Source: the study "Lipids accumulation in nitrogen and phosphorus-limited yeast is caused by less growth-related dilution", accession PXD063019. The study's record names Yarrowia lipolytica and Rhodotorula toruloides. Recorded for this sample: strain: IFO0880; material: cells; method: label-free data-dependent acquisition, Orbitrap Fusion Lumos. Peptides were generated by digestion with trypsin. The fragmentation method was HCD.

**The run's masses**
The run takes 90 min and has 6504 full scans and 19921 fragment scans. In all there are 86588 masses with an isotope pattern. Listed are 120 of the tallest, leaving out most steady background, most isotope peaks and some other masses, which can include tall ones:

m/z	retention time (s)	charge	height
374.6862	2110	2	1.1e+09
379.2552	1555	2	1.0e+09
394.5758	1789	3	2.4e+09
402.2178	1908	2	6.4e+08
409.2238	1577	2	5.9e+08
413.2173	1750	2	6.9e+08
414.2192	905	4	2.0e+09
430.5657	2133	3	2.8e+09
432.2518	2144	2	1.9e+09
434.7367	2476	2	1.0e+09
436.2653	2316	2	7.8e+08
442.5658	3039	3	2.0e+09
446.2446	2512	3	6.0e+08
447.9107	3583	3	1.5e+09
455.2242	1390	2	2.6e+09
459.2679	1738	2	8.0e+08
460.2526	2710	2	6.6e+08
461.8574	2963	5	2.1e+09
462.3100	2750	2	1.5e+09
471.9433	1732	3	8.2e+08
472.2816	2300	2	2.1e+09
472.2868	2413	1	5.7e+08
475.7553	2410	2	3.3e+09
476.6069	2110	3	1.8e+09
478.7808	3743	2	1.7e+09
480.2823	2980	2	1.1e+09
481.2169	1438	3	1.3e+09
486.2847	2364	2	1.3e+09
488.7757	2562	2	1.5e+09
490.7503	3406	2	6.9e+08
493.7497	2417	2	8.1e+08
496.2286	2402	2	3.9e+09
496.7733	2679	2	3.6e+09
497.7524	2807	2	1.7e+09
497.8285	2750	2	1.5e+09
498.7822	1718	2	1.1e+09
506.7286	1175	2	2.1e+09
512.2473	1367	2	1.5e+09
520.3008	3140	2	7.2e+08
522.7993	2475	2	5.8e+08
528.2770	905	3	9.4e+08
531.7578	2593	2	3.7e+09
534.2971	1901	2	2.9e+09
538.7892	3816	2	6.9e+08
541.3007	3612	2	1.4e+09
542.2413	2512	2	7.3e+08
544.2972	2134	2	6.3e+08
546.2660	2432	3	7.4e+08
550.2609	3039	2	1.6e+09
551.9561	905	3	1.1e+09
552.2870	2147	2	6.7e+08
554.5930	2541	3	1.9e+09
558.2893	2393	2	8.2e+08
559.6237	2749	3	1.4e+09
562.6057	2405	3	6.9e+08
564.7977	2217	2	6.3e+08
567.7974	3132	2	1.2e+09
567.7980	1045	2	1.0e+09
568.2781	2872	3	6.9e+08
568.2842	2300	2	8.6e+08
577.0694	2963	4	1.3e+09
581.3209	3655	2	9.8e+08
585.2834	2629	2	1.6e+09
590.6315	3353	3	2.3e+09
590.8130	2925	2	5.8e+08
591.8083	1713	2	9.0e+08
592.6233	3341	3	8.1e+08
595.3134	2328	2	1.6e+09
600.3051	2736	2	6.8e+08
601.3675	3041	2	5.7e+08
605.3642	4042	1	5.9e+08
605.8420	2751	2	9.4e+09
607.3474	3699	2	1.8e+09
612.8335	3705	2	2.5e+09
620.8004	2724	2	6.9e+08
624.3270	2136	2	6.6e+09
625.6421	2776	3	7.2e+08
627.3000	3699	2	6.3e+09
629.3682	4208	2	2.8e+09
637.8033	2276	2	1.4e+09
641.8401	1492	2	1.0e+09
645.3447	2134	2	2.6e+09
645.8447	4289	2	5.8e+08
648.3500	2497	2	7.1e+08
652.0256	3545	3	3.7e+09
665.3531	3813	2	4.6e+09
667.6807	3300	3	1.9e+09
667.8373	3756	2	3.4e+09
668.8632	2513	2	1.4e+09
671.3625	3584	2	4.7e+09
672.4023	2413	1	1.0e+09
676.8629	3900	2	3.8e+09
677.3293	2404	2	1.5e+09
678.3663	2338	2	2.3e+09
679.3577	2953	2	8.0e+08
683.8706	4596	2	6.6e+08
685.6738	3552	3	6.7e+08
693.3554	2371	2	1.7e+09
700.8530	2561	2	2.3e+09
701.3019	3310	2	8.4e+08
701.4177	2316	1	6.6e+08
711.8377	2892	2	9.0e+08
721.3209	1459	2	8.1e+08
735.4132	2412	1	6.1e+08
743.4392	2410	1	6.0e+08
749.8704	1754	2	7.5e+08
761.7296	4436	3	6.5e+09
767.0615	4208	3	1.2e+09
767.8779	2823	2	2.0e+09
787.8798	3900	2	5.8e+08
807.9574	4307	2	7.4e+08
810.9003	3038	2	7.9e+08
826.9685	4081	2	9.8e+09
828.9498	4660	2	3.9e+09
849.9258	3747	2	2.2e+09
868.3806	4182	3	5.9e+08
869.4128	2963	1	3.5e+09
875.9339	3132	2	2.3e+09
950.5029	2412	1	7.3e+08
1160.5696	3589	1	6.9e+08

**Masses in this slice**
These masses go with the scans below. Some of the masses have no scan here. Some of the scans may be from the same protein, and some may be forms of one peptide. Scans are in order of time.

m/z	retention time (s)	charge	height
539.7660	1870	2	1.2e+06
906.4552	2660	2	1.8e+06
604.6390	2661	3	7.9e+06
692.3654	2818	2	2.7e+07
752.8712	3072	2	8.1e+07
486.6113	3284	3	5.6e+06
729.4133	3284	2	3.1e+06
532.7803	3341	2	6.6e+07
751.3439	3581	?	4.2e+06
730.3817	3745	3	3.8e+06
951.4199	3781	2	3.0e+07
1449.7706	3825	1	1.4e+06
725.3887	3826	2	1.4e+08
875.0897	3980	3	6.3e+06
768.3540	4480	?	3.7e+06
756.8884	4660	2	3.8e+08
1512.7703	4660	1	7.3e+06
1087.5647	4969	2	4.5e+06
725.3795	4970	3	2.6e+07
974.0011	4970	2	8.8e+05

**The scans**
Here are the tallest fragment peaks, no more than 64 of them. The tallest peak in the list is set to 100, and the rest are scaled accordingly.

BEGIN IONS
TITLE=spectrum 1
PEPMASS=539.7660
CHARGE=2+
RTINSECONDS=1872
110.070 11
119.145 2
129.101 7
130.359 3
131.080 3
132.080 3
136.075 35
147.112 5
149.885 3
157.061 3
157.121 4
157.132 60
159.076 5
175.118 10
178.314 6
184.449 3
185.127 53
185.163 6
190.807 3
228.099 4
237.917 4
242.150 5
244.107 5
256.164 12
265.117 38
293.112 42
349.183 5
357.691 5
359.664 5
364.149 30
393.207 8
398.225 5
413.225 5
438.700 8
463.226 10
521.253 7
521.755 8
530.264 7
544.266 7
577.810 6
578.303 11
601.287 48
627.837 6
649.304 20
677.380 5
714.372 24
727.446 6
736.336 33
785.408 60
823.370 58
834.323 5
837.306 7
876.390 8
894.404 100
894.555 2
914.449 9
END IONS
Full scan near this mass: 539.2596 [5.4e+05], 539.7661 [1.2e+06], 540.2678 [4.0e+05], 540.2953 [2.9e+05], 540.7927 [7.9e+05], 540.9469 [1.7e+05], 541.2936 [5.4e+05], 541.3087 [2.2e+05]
Best hit: ALASSWNSSR (prob. 0.99)
Fragment annotation: 175.118: y(1) | 349.183: y(3) | 463.226: y(4) | 649.304: y(5) | 736.336: y(6) | 823.370: y(7) | 894.404: y(8) | 185.127: b(2) | 256.164: b(3) | 359.664: y(6)-H2O++ | 876.390: y(8)-H2O | 438.700: y(8)-H2O++ | 157.132: a(2) | 131.080: internal AS-CO | 159.076: internal AS

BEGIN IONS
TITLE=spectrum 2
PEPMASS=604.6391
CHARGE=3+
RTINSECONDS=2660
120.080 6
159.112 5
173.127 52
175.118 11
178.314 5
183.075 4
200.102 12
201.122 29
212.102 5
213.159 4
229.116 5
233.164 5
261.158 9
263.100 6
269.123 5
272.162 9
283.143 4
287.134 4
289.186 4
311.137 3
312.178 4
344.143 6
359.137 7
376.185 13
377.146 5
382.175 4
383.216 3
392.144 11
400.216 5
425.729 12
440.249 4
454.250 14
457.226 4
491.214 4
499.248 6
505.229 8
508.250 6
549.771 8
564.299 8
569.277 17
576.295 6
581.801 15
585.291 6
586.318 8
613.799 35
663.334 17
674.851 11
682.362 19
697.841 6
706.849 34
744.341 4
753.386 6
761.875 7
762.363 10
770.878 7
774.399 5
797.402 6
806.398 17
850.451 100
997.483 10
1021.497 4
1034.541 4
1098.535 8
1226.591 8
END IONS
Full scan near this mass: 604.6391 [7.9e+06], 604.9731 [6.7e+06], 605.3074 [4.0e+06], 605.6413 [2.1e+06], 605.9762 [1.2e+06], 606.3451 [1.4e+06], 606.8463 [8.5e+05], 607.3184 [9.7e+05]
Best hit: SLAQSVGATM(ox)PALDAAHR (prob. 0.99)
Fragment annotation: 175.118: y(1) | 312.178: y(2) | 383.216: y(3) | 454.250: y(4) | 569.277: y(5) | 682.362: y(6) | 850.451: y(8) | 425.729: y(8)++ | 997.483: y(9) | 499.248: y(9)++ | 1098.535: y(10) | 549.771: y(10)++ | 585.291: y(11)++ | 1226.591: y(12) | 613.799: y(12)++ | 663.334: y(13)++ | 706.849: y(14)++ | 770.878: y(15)++ | 806.398: y(16)++ | 201.122: b(2) | 272.162: b(3) | 400.216: b(4) | 586.318: b(6) | 1034.541: y(10)-CH4SO | 581.801: y(12)-CH4SO++ | 674.851: y(14)-CH4SO++ | 697.841: y(14)-H2O++ | 761.875: y(15)-H2O++ | 762.363: y(15)-NH3++ | 774.399: y(16)-CH4SO++ | 173.127: a(2) | 200.102: internal AQ | 229.116: internal LD | 269.123: internal AQS-H2O | 287.134: internal AQS | 377.146: internal GATM(ox)

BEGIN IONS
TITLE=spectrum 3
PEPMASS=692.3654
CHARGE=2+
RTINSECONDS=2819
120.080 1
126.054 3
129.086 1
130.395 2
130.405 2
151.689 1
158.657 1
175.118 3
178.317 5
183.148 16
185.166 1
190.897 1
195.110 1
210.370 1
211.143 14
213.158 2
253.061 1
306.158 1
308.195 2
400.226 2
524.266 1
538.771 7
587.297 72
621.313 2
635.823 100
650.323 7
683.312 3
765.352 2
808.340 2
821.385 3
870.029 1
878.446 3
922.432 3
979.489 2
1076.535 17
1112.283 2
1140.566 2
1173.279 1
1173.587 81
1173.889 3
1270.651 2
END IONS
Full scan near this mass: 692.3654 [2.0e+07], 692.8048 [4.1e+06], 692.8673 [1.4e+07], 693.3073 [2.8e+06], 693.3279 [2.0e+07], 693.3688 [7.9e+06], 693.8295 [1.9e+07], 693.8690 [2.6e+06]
Best hit: IPPPTLDSYPQR (prob. 0.99)
Fragment annotation: 175.118: y(1) | 400.226: y(3) | 650.323: y(5) | 765.352: y(6) | 878.446: y(7) | 979.489: y(8) | 1076.535: y(9) | 538.771: y(9)++ | 1173.587: y(10) | 587.297: y(10)++ | 1270.651: y(11) | 635.823: y(11)++ | 211.143: b(2) | 308.195: b(3) | 183.148: a(2)

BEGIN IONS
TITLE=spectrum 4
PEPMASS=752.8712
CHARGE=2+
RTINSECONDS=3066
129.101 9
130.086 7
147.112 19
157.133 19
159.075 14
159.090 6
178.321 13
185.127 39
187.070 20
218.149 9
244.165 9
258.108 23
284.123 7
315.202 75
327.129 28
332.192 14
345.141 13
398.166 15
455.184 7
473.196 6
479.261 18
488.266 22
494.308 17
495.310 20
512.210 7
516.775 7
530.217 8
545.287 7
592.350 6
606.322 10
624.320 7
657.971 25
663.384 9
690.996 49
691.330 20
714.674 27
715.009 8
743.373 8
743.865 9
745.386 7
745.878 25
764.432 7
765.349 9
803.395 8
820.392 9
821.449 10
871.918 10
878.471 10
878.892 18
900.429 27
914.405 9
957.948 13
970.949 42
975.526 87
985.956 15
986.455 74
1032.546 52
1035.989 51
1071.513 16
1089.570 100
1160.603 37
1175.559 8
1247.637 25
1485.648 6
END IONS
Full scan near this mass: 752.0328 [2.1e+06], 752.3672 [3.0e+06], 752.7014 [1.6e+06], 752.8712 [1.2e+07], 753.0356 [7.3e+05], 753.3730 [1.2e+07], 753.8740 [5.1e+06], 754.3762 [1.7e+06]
Best hit: DAASAGGPGGTALFGGAK (prob. 0.99)
Fragment annotation: 147.112: y(1) | 218.149: y(2) | 332.192: y(4) | 479.261: y(5) | 592.350: y(6) | 663.384: y(7) | 764.432: y(8) | 821.449: y(9) | 878.471: y(10) | 975.526: y(11) | 488.266: y(11)++ | 1032.546: y(12) | 516.775: y(12)++ | 1089.570: y(13) | 545.287: y(13)++ | 1160.603: y(14) | 1247.637: y(15) | 624.320: y(15)++ | 187.070: b(2) | 258.108: b(3) | 345.141: b(4) | 473.196: b(6) | 530.217: b(7) | 129.101: y(1)-H2O | 130.086: y(1)-NH3 | 327.129: b(4)-H2O | 398.166: b(5)-H2O | 455.184: b(6)-H2O | 512.210: b(7)-H2O | 159.075: a(2) | 743.865: precursor-H2O++ | 157.133: internal AL-CO | 185.127: internal AL

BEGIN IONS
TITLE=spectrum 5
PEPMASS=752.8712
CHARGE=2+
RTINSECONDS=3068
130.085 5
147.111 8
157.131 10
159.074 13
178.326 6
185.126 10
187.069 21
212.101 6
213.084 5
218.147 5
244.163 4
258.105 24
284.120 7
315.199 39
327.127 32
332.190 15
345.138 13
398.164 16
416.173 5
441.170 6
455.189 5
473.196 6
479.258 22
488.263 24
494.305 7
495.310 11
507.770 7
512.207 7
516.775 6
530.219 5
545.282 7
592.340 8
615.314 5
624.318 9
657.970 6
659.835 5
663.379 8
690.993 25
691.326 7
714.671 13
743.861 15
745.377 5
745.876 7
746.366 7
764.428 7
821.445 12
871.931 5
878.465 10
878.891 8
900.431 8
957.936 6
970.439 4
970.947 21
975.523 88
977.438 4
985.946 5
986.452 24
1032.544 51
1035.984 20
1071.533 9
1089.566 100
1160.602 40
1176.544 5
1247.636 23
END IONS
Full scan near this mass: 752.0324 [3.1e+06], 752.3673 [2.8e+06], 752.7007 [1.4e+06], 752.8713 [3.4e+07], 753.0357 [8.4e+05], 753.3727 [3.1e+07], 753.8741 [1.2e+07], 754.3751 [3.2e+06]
Same precursor as scan 4 and at about the same time. The peaks in common include scan 4's y(11)++, y(12), y(12)++, y(13), y(13)++, y(14), y(15) and y(15)++.
Best hit: DAASAGGPGGTALFGGAK (prob. 0.99)
Fragment annotation: 147.111: y(1) | 218.147: y(2) | 332.190: y(4) | 479.258: y(5) | 592.340: y(6) | 663.379: y(7) | 764.428: y(8) | 821.445: y(9) | 878.465: y(10) | 975.523: y(11) | 488.263: y(11)++ | 1032.544: y(12) | 516.775: y(12)++ | 1089.566: y(13) | 545.282: y(13)++ | 1160.602: y(14) | 1247.636: y(15) | 624.318: y(15)++ | 659.835: y(16)++ | 187.069: b(2) | 258.105: b(3) | 345.138: b(4) | 416.173: b(5) | 473.196: b(6) | 530.219: b(7) | 130.085: y(1)-NH3 | 507.770: y(12)-H2O++ | 1071.533: y(13)-H2O | 615.314: y(15)-H2O++ | 327.127: b(4)-H2O | 398.164: b(5)-H2O | 455.189: b(6)-H2O | 512.207: b(7)-H2O | 159.074: a(2) | 743.861: precursor-H2O++ | 157.131: internal AL-CO | 185.126: internal AL | 212.101: internal GGP

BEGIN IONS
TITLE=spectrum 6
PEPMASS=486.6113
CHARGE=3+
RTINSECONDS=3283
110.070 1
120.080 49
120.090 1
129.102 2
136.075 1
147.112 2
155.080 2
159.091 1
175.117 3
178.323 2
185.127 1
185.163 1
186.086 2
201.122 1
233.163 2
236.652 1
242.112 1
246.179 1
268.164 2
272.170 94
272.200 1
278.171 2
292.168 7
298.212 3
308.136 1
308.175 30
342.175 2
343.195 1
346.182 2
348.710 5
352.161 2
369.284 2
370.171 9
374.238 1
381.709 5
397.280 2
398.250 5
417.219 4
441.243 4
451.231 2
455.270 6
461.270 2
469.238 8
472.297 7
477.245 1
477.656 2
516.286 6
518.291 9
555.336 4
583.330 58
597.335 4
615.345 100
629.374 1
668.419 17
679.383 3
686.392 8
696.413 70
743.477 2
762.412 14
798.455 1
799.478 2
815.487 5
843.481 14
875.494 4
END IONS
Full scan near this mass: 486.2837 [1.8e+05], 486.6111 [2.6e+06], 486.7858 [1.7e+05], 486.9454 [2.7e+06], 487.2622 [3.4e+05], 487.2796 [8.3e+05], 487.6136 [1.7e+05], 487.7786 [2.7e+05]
Best hit: RGALGQLFPGSGAVK (prob. 0.99)
Fragment annotation: 147.112: y(1) | 246.179: y(2) | 374.238: y(4) | 461.270: y(5) | 518.291: y(6) | 615.345: y(7) | 308.175: y(7)++ | 762.412: y(8) | 381.709: y(8)++ | 875.494: y(9) | 398.250: b(4) | 455.270: b(5) | 583.330: b(6) | 292.168: b(6)++ | 696.413: b(7) | 348.710: b(7)++ | 843.481: b(8) | 129.102: y(1)-H2O | 597.335: y(7)-H2O | 679.383: b(7)-NH3 | 555.336: a(6) | 668.419: a(7) | 815.487: a(8) | 155.080: internal PG | 185.127: internal AL | 186.086: internal GQ | 242.112: internal PGS | 370.171: internal PGSGA | 469.238: internal PGSGAV | 120.080: imm. F

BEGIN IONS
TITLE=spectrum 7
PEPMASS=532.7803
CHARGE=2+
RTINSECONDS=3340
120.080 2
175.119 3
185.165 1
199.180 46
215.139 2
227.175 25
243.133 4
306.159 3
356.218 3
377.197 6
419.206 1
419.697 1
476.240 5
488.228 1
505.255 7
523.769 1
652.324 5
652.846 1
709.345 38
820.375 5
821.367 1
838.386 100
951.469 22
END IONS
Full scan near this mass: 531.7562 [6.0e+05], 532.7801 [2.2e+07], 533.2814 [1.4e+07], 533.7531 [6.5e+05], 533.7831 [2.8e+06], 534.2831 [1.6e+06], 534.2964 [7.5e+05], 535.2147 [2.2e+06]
Best hit: ILEGFQAMR (prob. 0.99)
Fragment annotation: 175.119: y(1) | 306.159: y(2) | 377.197: y(3) | 505.255: y(4) | 652.324: y(5) | 709.345: y(6) | 838.386: y(7) | 419.697: y(7)++ | 951.469: y(8) | 476.240: y(8)++ | 227.175: b(2) | 356.218: b(3) | 488.228: y(4)-NH3 | 820.375: y(7)-H2O | 821.367: y(7)-NH3 | 199.180: a(2) | 215.139: internal LE-CO | 243.133: internal LE | 120.080: imm. F

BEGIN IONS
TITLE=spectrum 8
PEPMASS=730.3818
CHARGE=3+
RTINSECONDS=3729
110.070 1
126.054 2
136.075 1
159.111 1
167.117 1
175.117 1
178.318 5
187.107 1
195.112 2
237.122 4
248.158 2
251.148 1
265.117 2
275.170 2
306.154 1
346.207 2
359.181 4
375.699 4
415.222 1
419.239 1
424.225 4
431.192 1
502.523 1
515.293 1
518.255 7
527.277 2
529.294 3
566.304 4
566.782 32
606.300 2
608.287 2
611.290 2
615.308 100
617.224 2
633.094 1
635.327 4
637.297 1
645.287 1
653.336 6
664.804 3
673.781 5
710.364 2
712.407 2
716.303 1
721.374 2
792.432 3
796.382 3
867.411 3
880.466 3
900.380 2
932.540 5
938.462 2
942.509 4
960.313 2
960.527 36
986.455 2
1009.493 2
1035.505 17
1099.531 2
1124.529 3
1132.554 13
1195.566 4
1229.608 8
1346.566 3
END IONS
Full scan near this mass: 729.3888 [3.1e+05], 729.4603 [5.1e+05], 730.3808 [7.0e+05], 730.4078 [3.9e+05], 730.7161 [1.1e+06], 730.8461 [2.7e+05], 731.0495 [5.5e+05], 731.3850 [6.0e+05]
Best hit: APHLFSPPIPPPAASTSASTSR (prob. 0.99)
Fragment annotation: 175.117: y(1) | 796.382: y(8) | 867.411: y(9) | 1035.505: y(11) | 518.255: y(11)++ | 1132.554: y(12) | 566.782: y(12)++ | 1229.608: y(13) | 615.308: y(13)++ | 306.154: b(3) | 419.239: b(4) | 566.304: b(5) | 653.336: b(6) | 375.699: b(7)++ | 424.225: b(8)++ | 960.527: b(9) | 529.294: b(10)++ | 606.300: y(13)-H2O++ | 635.327: b(6)-H2O | 415.222: b(8)-H2O++ | 167.117: internal PP-CO | 195.112: internal PP | 251.148: internal HL | 110.070: imm. H

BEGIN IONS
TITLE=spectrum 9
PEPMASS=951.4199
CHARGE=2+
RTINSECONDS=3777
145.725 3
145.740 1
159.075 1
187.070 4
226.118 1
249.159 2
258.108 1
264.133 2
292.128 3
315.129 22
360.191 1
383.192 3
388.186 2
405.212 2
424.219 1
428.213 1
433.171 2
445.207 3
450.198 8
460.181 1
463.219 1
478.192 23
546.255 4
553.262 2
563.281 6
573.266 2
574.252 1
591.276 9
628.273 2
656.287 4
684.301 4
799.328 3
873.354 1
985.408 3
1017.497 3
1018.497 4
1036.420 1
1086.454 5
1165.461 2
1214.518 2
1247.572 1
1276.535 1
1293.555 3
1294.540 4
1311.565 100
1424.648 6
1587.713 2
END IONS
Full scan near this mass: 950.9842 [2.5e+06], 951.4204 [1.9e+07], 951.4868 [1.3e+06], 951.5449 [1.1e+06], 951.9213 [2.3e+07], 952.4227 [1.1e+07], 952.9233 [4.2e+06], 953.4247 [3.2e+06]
Best hit: GEQYIPQTWDMNYEK (prob. 0.99)
Fragment annotation: 553.262: y(4) | 684.301: y(5) | 799.328: y(6) | 985.408: y(7) | 1086.454: y(8) | 1214.518: y(9) | 1311.565: y(10) | 656.287: y(10)++ | 1424.648: y(11) | 1587.713: y(12) | 187.070: b(2) | 315.129: b(3) | 478.192: b(4) | 591.276: b(5) | 1293.555: y(10)-H2O | 1294.540: y(10)-NH3 | 460.181: b(4)-H2O | 573.266: b(5)-H2O | 574.252: b(5)-NH3 | 159.075: a(2) | 450.198: a(4) | 563.281: a(5) | 226.118: internal PQ | 258.108: internal EQ | 264.133: internal QY-CO | 292.128: internal QY | 405.212: internal QYI | 628.273: internal PQTWD

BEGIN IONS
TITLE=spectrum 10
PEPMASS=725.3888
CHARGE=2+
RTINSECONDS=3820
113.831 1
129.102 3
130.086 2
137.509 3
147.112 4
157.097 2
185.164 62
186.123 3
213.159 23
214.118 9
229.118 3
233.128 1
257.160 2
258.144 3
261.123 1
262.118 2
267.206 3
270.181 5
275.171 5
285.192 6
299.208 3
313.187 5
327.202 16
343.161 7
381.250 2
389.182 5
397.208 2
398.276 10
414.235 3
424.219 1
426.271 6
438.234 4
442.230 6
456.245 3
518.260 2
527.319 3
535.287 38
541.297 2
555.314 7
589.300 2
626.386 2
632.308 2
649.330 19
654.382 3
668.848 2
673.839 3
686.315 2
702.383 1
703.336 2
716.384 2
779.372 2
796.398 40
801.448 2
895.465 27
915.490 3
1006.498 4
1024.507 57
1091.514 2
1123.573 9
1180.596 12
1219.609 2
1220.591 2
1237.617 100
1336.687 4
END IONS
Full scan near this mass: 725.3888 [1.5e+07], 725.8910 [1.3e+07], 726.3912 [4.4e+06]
Best hit: LVGGVEVFNPYQK (prob. 0.99)
Fragment annotation: 147.112: y(1) | 275.171: y(2) | 438.234: y(3) | 535.287: y(4) | 649.330: y(5) | 796.398: y(6) | 895.465: y(7) | 1024.507: y(8) | 1123.573: y(9) | 1180.596: y(10) | 1237.617: y(11) | 1336.687: y(12) | 668.848: y(12)++ | 213.159: b(2) | 270.181: b(3) | 327.202: b(4) | 426.271: b(5) | 555.314: b(6) | 654.382: b(7) | 801.448: b(8) | 915.490: b(9) | 129.102: y(1)-H2O | 130.086: y(1)-NH3 | 257.160: y(2)-H2O | 258.144: y(2)-NH3 | 518.260: y(4)-NH3 | 632.308: y(5)-NH3 | 779.372: y(6)-NH3 | 1006.498: y(8)-H2O | 1219.609: y(11)-H2O | 1220.591: y(11)-NH3 | 185.164: a(2) | 299.208: a(4) | 398.276: a(5) | 527.319: a(6) | 626.386: a(7) | 716.384: precursor-H2O++ | 157.097: internal VG | 214.118: internal VGG | 229.118: internal VE | 233.128: internal PY-CO | 261.123: internal PY | 262.118: internal FN | 313.187: internal VGGV | 343.161: internal GGVE | 389.182: internal PYQ

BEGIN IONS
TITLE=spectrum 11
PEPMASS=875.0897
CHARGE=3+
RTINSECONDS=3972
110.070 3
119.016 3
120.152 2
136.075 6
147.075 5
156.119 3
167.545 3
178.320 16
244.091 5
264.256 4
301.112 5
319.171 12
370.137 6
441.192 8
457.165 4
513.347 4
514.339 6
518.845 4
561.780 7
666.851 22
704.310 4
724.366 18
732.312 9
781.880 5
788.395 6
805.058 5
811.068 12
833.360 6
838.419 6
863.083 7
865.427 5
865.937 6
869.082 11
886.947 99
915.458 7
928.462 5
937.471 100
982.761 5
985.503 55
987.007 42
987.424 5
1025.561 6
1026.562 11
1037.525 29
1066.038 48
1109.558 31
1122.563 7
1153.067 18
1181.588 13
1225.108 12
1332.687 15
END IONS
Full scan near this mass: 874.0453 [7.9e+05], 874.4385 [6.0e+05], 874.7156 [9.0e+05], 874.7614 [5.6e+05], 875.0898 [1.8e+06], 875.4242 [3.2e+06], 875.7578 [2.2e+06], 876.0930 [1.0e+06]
Best hit: SSSGSSGTVTPLDDPLHPINLNDGSR (prob. 0.99)
Fragment annotation: 319.171: y(3) | 985.503: y(9) | 1122.563: y(10) | 561.780: y(10)++ | 1332.687: y(12) | 666.851: y(12)++ | 724.366: y(13)++ | 781.880: y(14)++ | 838.419: y(15)++ | 886.947: y(16)++ | 937.471: y(17)++ | 987.007: y(18)++ | 1037.525: y(19)++ | 1066.038: y(20)++ | 1109.558: y(21)++ | 1181.588: y(23)++ | 1225.108: y(24)++ | 928.462: y(17)-H2O++ | 244.091: b(3)-H2O | 301.112: b(4)-H2O | 732.312: b(9)-H2O | 833.360: b(10)-H2O | 147.075: a(2) | 869.082: precursor-H2O+++ | 110.070: imm. H

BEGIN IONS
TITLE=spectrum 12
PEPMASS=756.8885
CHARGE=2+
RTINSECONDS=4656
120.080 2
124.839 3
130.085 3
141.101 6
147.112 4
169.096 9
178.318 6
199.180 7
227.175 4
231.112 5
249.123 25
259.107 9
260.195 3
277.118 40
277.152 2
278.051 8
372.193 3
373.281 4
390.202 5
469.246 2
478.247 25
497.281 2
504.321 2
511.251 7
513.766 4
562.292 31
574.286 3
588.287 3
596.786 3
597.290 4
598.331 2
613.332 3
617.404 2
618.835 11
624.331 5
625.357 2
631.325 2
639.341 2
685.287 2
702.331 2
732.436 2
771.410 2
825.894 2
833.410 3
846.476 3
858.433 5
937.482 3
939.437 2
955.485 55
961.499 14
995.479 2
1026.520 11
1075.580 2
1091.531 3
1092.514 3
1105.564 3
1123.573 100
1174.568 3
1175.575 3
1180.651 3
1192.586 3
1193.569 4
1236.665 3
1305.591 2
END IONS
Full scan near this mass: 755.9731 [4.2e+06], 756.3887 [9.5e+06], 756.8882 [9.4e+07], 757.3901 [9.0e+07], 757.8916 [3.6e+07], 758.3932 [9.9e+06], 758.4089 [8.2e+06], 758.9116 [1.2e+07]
Best hit: EFLPAPSFIGYGSK (prob. 0.99)
Fragment annotation: 147.112: y(1) | 511.251: y(5) | 624.331: y(6) | 771.410: y(7) | 858.433: y(8) | 955.485: y(9) | 478.247: y(9)++ | 1026.520: y(10) | 513.766: y(10)++ | 1123.573: y(11) | 562.292: y(11)++ | 1236.665: y(12) | 618.835: y(12)++ | 277.118: b(2) | 390.202: b(3) | 130.085: y(1)-NH3 | 937.482: y(9)-H2O | 1105.564: y(11)-H2O | 259.107: b(2)-H2O | 372.193: b(3)-H2O | 469.246: b(4)-H2O | 249.123: a(2) | 141.101: internal PA-CO | 169.096: internal PA | 613.332: internal PAPSFI | 120.080: imm. F

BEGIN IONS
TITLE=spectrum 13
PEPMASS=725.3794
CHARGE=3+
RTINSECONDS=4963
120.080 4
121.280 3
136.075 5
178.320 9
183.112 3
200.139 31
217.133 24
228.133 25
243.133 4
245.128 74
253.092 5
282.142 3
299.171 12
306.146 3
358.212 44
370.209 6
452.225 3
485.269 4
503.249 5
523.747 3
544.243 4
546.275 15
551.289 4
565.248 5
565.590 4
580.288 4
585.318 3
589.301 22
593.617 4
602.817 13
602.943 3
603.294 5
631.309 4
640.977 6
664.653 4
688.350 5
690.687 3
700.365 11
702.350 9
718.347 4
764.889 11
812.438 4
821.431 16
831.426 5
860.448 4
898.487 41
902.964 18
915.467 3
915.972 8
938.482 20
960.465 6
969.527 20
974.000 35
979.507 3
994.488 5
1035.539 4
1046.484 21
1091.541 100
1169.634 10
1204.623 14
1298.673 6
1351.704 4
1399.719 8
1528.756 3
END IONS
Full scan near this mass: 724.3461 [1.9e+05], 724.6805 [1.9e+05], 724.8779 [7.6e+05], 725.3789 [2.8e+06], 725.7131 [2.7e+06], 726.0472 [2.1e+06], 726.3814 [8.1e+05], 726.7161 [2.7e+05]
Best hit: NLAAYLETESLAPLHVYNR (prob. 0.99)
Fragment annotation: 452.225: y(3) | 551.289: y(4) | 688.350: y(5) | 898.487: y(7) | 969.527: y(8) | 485.269: y(8)++ | 1169.634: y(10) | 585.318: y(10)++ | 1298.673: y(11) | 1399.719: y(12) | 700.365: y(12)++ | 1528.756: y(13) | 764.889: y(13)++ | 821.431: y(14)++ | 902.964: y(15)++ | 938.482: y(16)++ | 974.000: y(17)++ | 228.133: b(2) | 299.171: b(3) | 370.209: b(4) | 812.438: b(15)++ | 282.142: b(3)-NH3 | 200.139: a(2) | 306.146: internal AAY | 136.075: imm. Y

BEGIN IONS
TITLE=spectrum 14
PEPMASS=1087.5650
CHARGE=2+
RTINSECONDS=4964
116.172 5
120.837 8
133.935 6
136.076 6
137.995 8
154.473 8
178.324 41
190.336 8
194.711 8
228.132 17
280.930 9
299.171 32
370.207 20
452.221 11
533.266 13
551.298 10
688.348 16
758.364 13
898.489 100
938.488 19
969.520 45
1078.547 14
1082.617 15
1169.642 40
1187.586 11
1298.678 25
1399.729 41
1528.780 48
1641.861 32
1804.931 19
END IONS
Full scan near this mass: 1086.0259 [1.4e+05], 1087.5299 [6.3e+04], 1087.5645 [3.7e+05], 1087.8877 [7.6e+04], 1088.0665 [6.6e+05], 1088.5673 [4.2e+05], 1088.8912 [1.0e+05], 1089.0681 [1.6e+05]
Same neutral mass as scan 13, in a different charge state and at about the same time. The peaks in common include scan 13's y(5), y(7), y(8), y(10), y(11), y(12), y(13) and y(16)++.
Best hit: NLAAYLETESLAPLHVYNR (prob. 0.98)
Fragment annotation: 452.221: y(3) | 551.298: y(4) | 688.348: y(5) | 898.489: y(7) | 969.520: y(8) | 1082.617: y(9) | 1169.642: y(10) | 1298.678: y(11) | 1399.729: y(12) | 1528.780: y(13) | 1641.861: y(14) | 1804.931: y(15) | 938.488: y(16)++ | 228.132: b(2) | 299.171: b(3) | 370.207: b(4) | 533.266: b(5) | 758.364: b(7)-NH3 | 1187.586: b(11)-H2O | 1078.547: precursor-H2O++ | 136.076: imm. Y

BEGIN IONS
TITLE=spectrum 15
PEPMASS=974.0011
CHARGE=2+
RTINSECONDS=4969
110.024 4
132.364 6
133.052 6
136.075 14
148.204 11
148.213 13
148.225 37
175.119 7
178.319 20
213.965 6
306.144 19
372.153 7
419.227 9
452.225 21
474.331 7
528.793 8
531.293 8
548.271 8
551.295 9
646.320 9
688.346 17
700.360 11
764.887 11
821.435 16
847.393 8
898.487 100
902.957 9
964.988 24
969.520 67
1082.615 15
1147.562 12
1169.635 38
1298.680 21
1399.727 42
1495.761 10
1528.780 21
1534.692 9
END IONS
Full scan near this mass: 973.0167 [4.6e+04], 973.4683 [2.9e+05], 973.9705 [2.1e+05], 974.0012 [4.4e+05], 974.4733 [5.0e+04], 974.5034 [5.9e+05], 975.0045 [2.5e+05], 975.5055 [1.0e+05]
Against scan 14, this peptide measures about 227.13 Da lighter. The two peak together, so the shorter may have broken off the longer in the ion source. Shared peaks include that scan's y(5), y(7), y(8), y(9), y(10), y(11), y(12) and y(13). Shifted by that mass: scan 14's b(5) to 306.144 (b(3) here).
Best hit: AAYLETESLAPLHVYNR (prob. 0.99)
Fragment annotation: 175.119: y(1) | 452.225: y(3) | 551.295: y(4) | 688.346: y(5) | 898.487: y(7) | 969.520: y(8) | 1082.615: y(9) | 1169.635: y(10) | 1298.680: y(11) | 1399.727: y(12) | 700.360: y(12)++ | 1528.780: y(13) | 764.887: y(13)++ | 821.435: y(14)++ | 902.957: y(15)++ | 306.144: b(3) | 419.227: b(4) | 548.271: b(5) | 1495.761: b(14) | 847.393: b(8)-H2O | 964.988: precursor-H2O++ | 136.075: imm. Y

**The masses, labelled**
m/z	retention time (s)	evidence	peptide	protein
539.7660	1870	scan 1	ALASSWNSSR	Peptidase family M1-domain containing protein (A0A2S9ZYN5)
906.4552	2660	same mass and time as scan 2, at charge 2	SLAQSVGATM(ox)PALDAAHR	NAD(P)-binding protein (A0A2T0A4L0)
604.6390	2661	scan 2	SLAQSVGATM(ox)PALDAAHR	NAD(P)-binding protein (A0A2T0A4L0)
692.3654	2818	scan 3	IPPPTLDSYPQR	protein kinase C (A0A0K3CMC6)
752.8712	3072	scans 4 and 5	DAASAGGPGGTALFGGAK	protein kinase C (A0A0K3CMC6)
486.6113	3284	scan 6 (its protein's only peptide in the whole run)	RGALGQLFPGSGAVK	3' exoribonuclease family, domain 1-domain containing protein (A0A0K3CPF4) (rests on one peptide)
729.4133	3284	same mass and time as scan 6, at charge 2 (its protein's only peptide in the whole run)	RGALGQLFPGSGAVK	3' exoribonuclease family, domain 1-domain containing protein (A0A0K3CPF4) (rests on one peptide)
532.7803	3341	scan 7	ILEGFQAMR	protein kinase C (A0A0K3CMC6)
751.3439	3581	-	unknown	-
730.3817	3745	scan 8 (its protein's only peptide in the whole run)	APHLFSPPIPPPAASTSASTSR	Uncharacterized protein (A0A0K3CFR7) (rests on one peptide)
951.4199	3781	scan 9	GEQYIPQTWDMNYEK	protein kinase C (A0A0K3CMC6)
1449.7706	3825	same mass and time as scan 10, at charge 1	LVGGVEVFNPYQK	Peptidase family M1-domain containing protein (A0A2S9ZYN5)
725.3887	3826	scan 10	LVGGVEVFNPYQK	Peptidase family M1-domain containing protein (A0A2S9ZYN5)
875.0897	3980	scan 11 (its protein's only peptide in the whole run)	SSSGSSGTVTPLDDPLHPINLNDGSR	a variant or close relative of Glycoside hydrolase, family 5 (A0A511KH10) (rests on one peptide)
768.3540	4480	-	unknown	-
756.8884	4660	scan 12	EFLPAPSFIGYGSK	NAD(P)-binding protein (A0A2T0A4L0)
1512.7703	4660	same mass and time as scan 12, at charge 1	EFLPAPSFIGYGSK	NAD(P)-binding protein (A0A2T0A4L0)
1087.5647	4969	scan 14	NLAAYLETESLAPLHVYNR	NAD(P)-binding protein (A0A2T0A4L0)
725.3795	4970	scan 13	NLAAYLETESLAPLHVYNR	NAD(P)-binding protein (A0A2T0A4L0)
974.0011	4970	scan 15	AAYLETESLAPLHVYNR	NAD(P)-binding protein (A0A2T0A4L0)

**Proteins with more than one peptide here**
- Scans 1 and 10: 2 peptides of Peptidase family M1-domain containing protein (AAT19DRAFT_11011, A0A2S9ZYN5). These scans cover residues 409-421 and 488-497 of its 636 residues.
- Scans 2, 12, 13, 14 and 15: 4 peptides of NAD(P)-binding protein (AAT19DRAFT_15698, A0A2T0A4L0). These scans cover residues 24-42, 222-235 and 261-278 of its 347 residues.
- Scans 3, 4, 5, 7 and 9: 4 peptides of protein kinase C (FGENESH: predicted gene_14.205, A0A0K3CMC6). These scans cover residues 282-296, 521-529, 622-639 and 1169-1180 of its 1715 residues.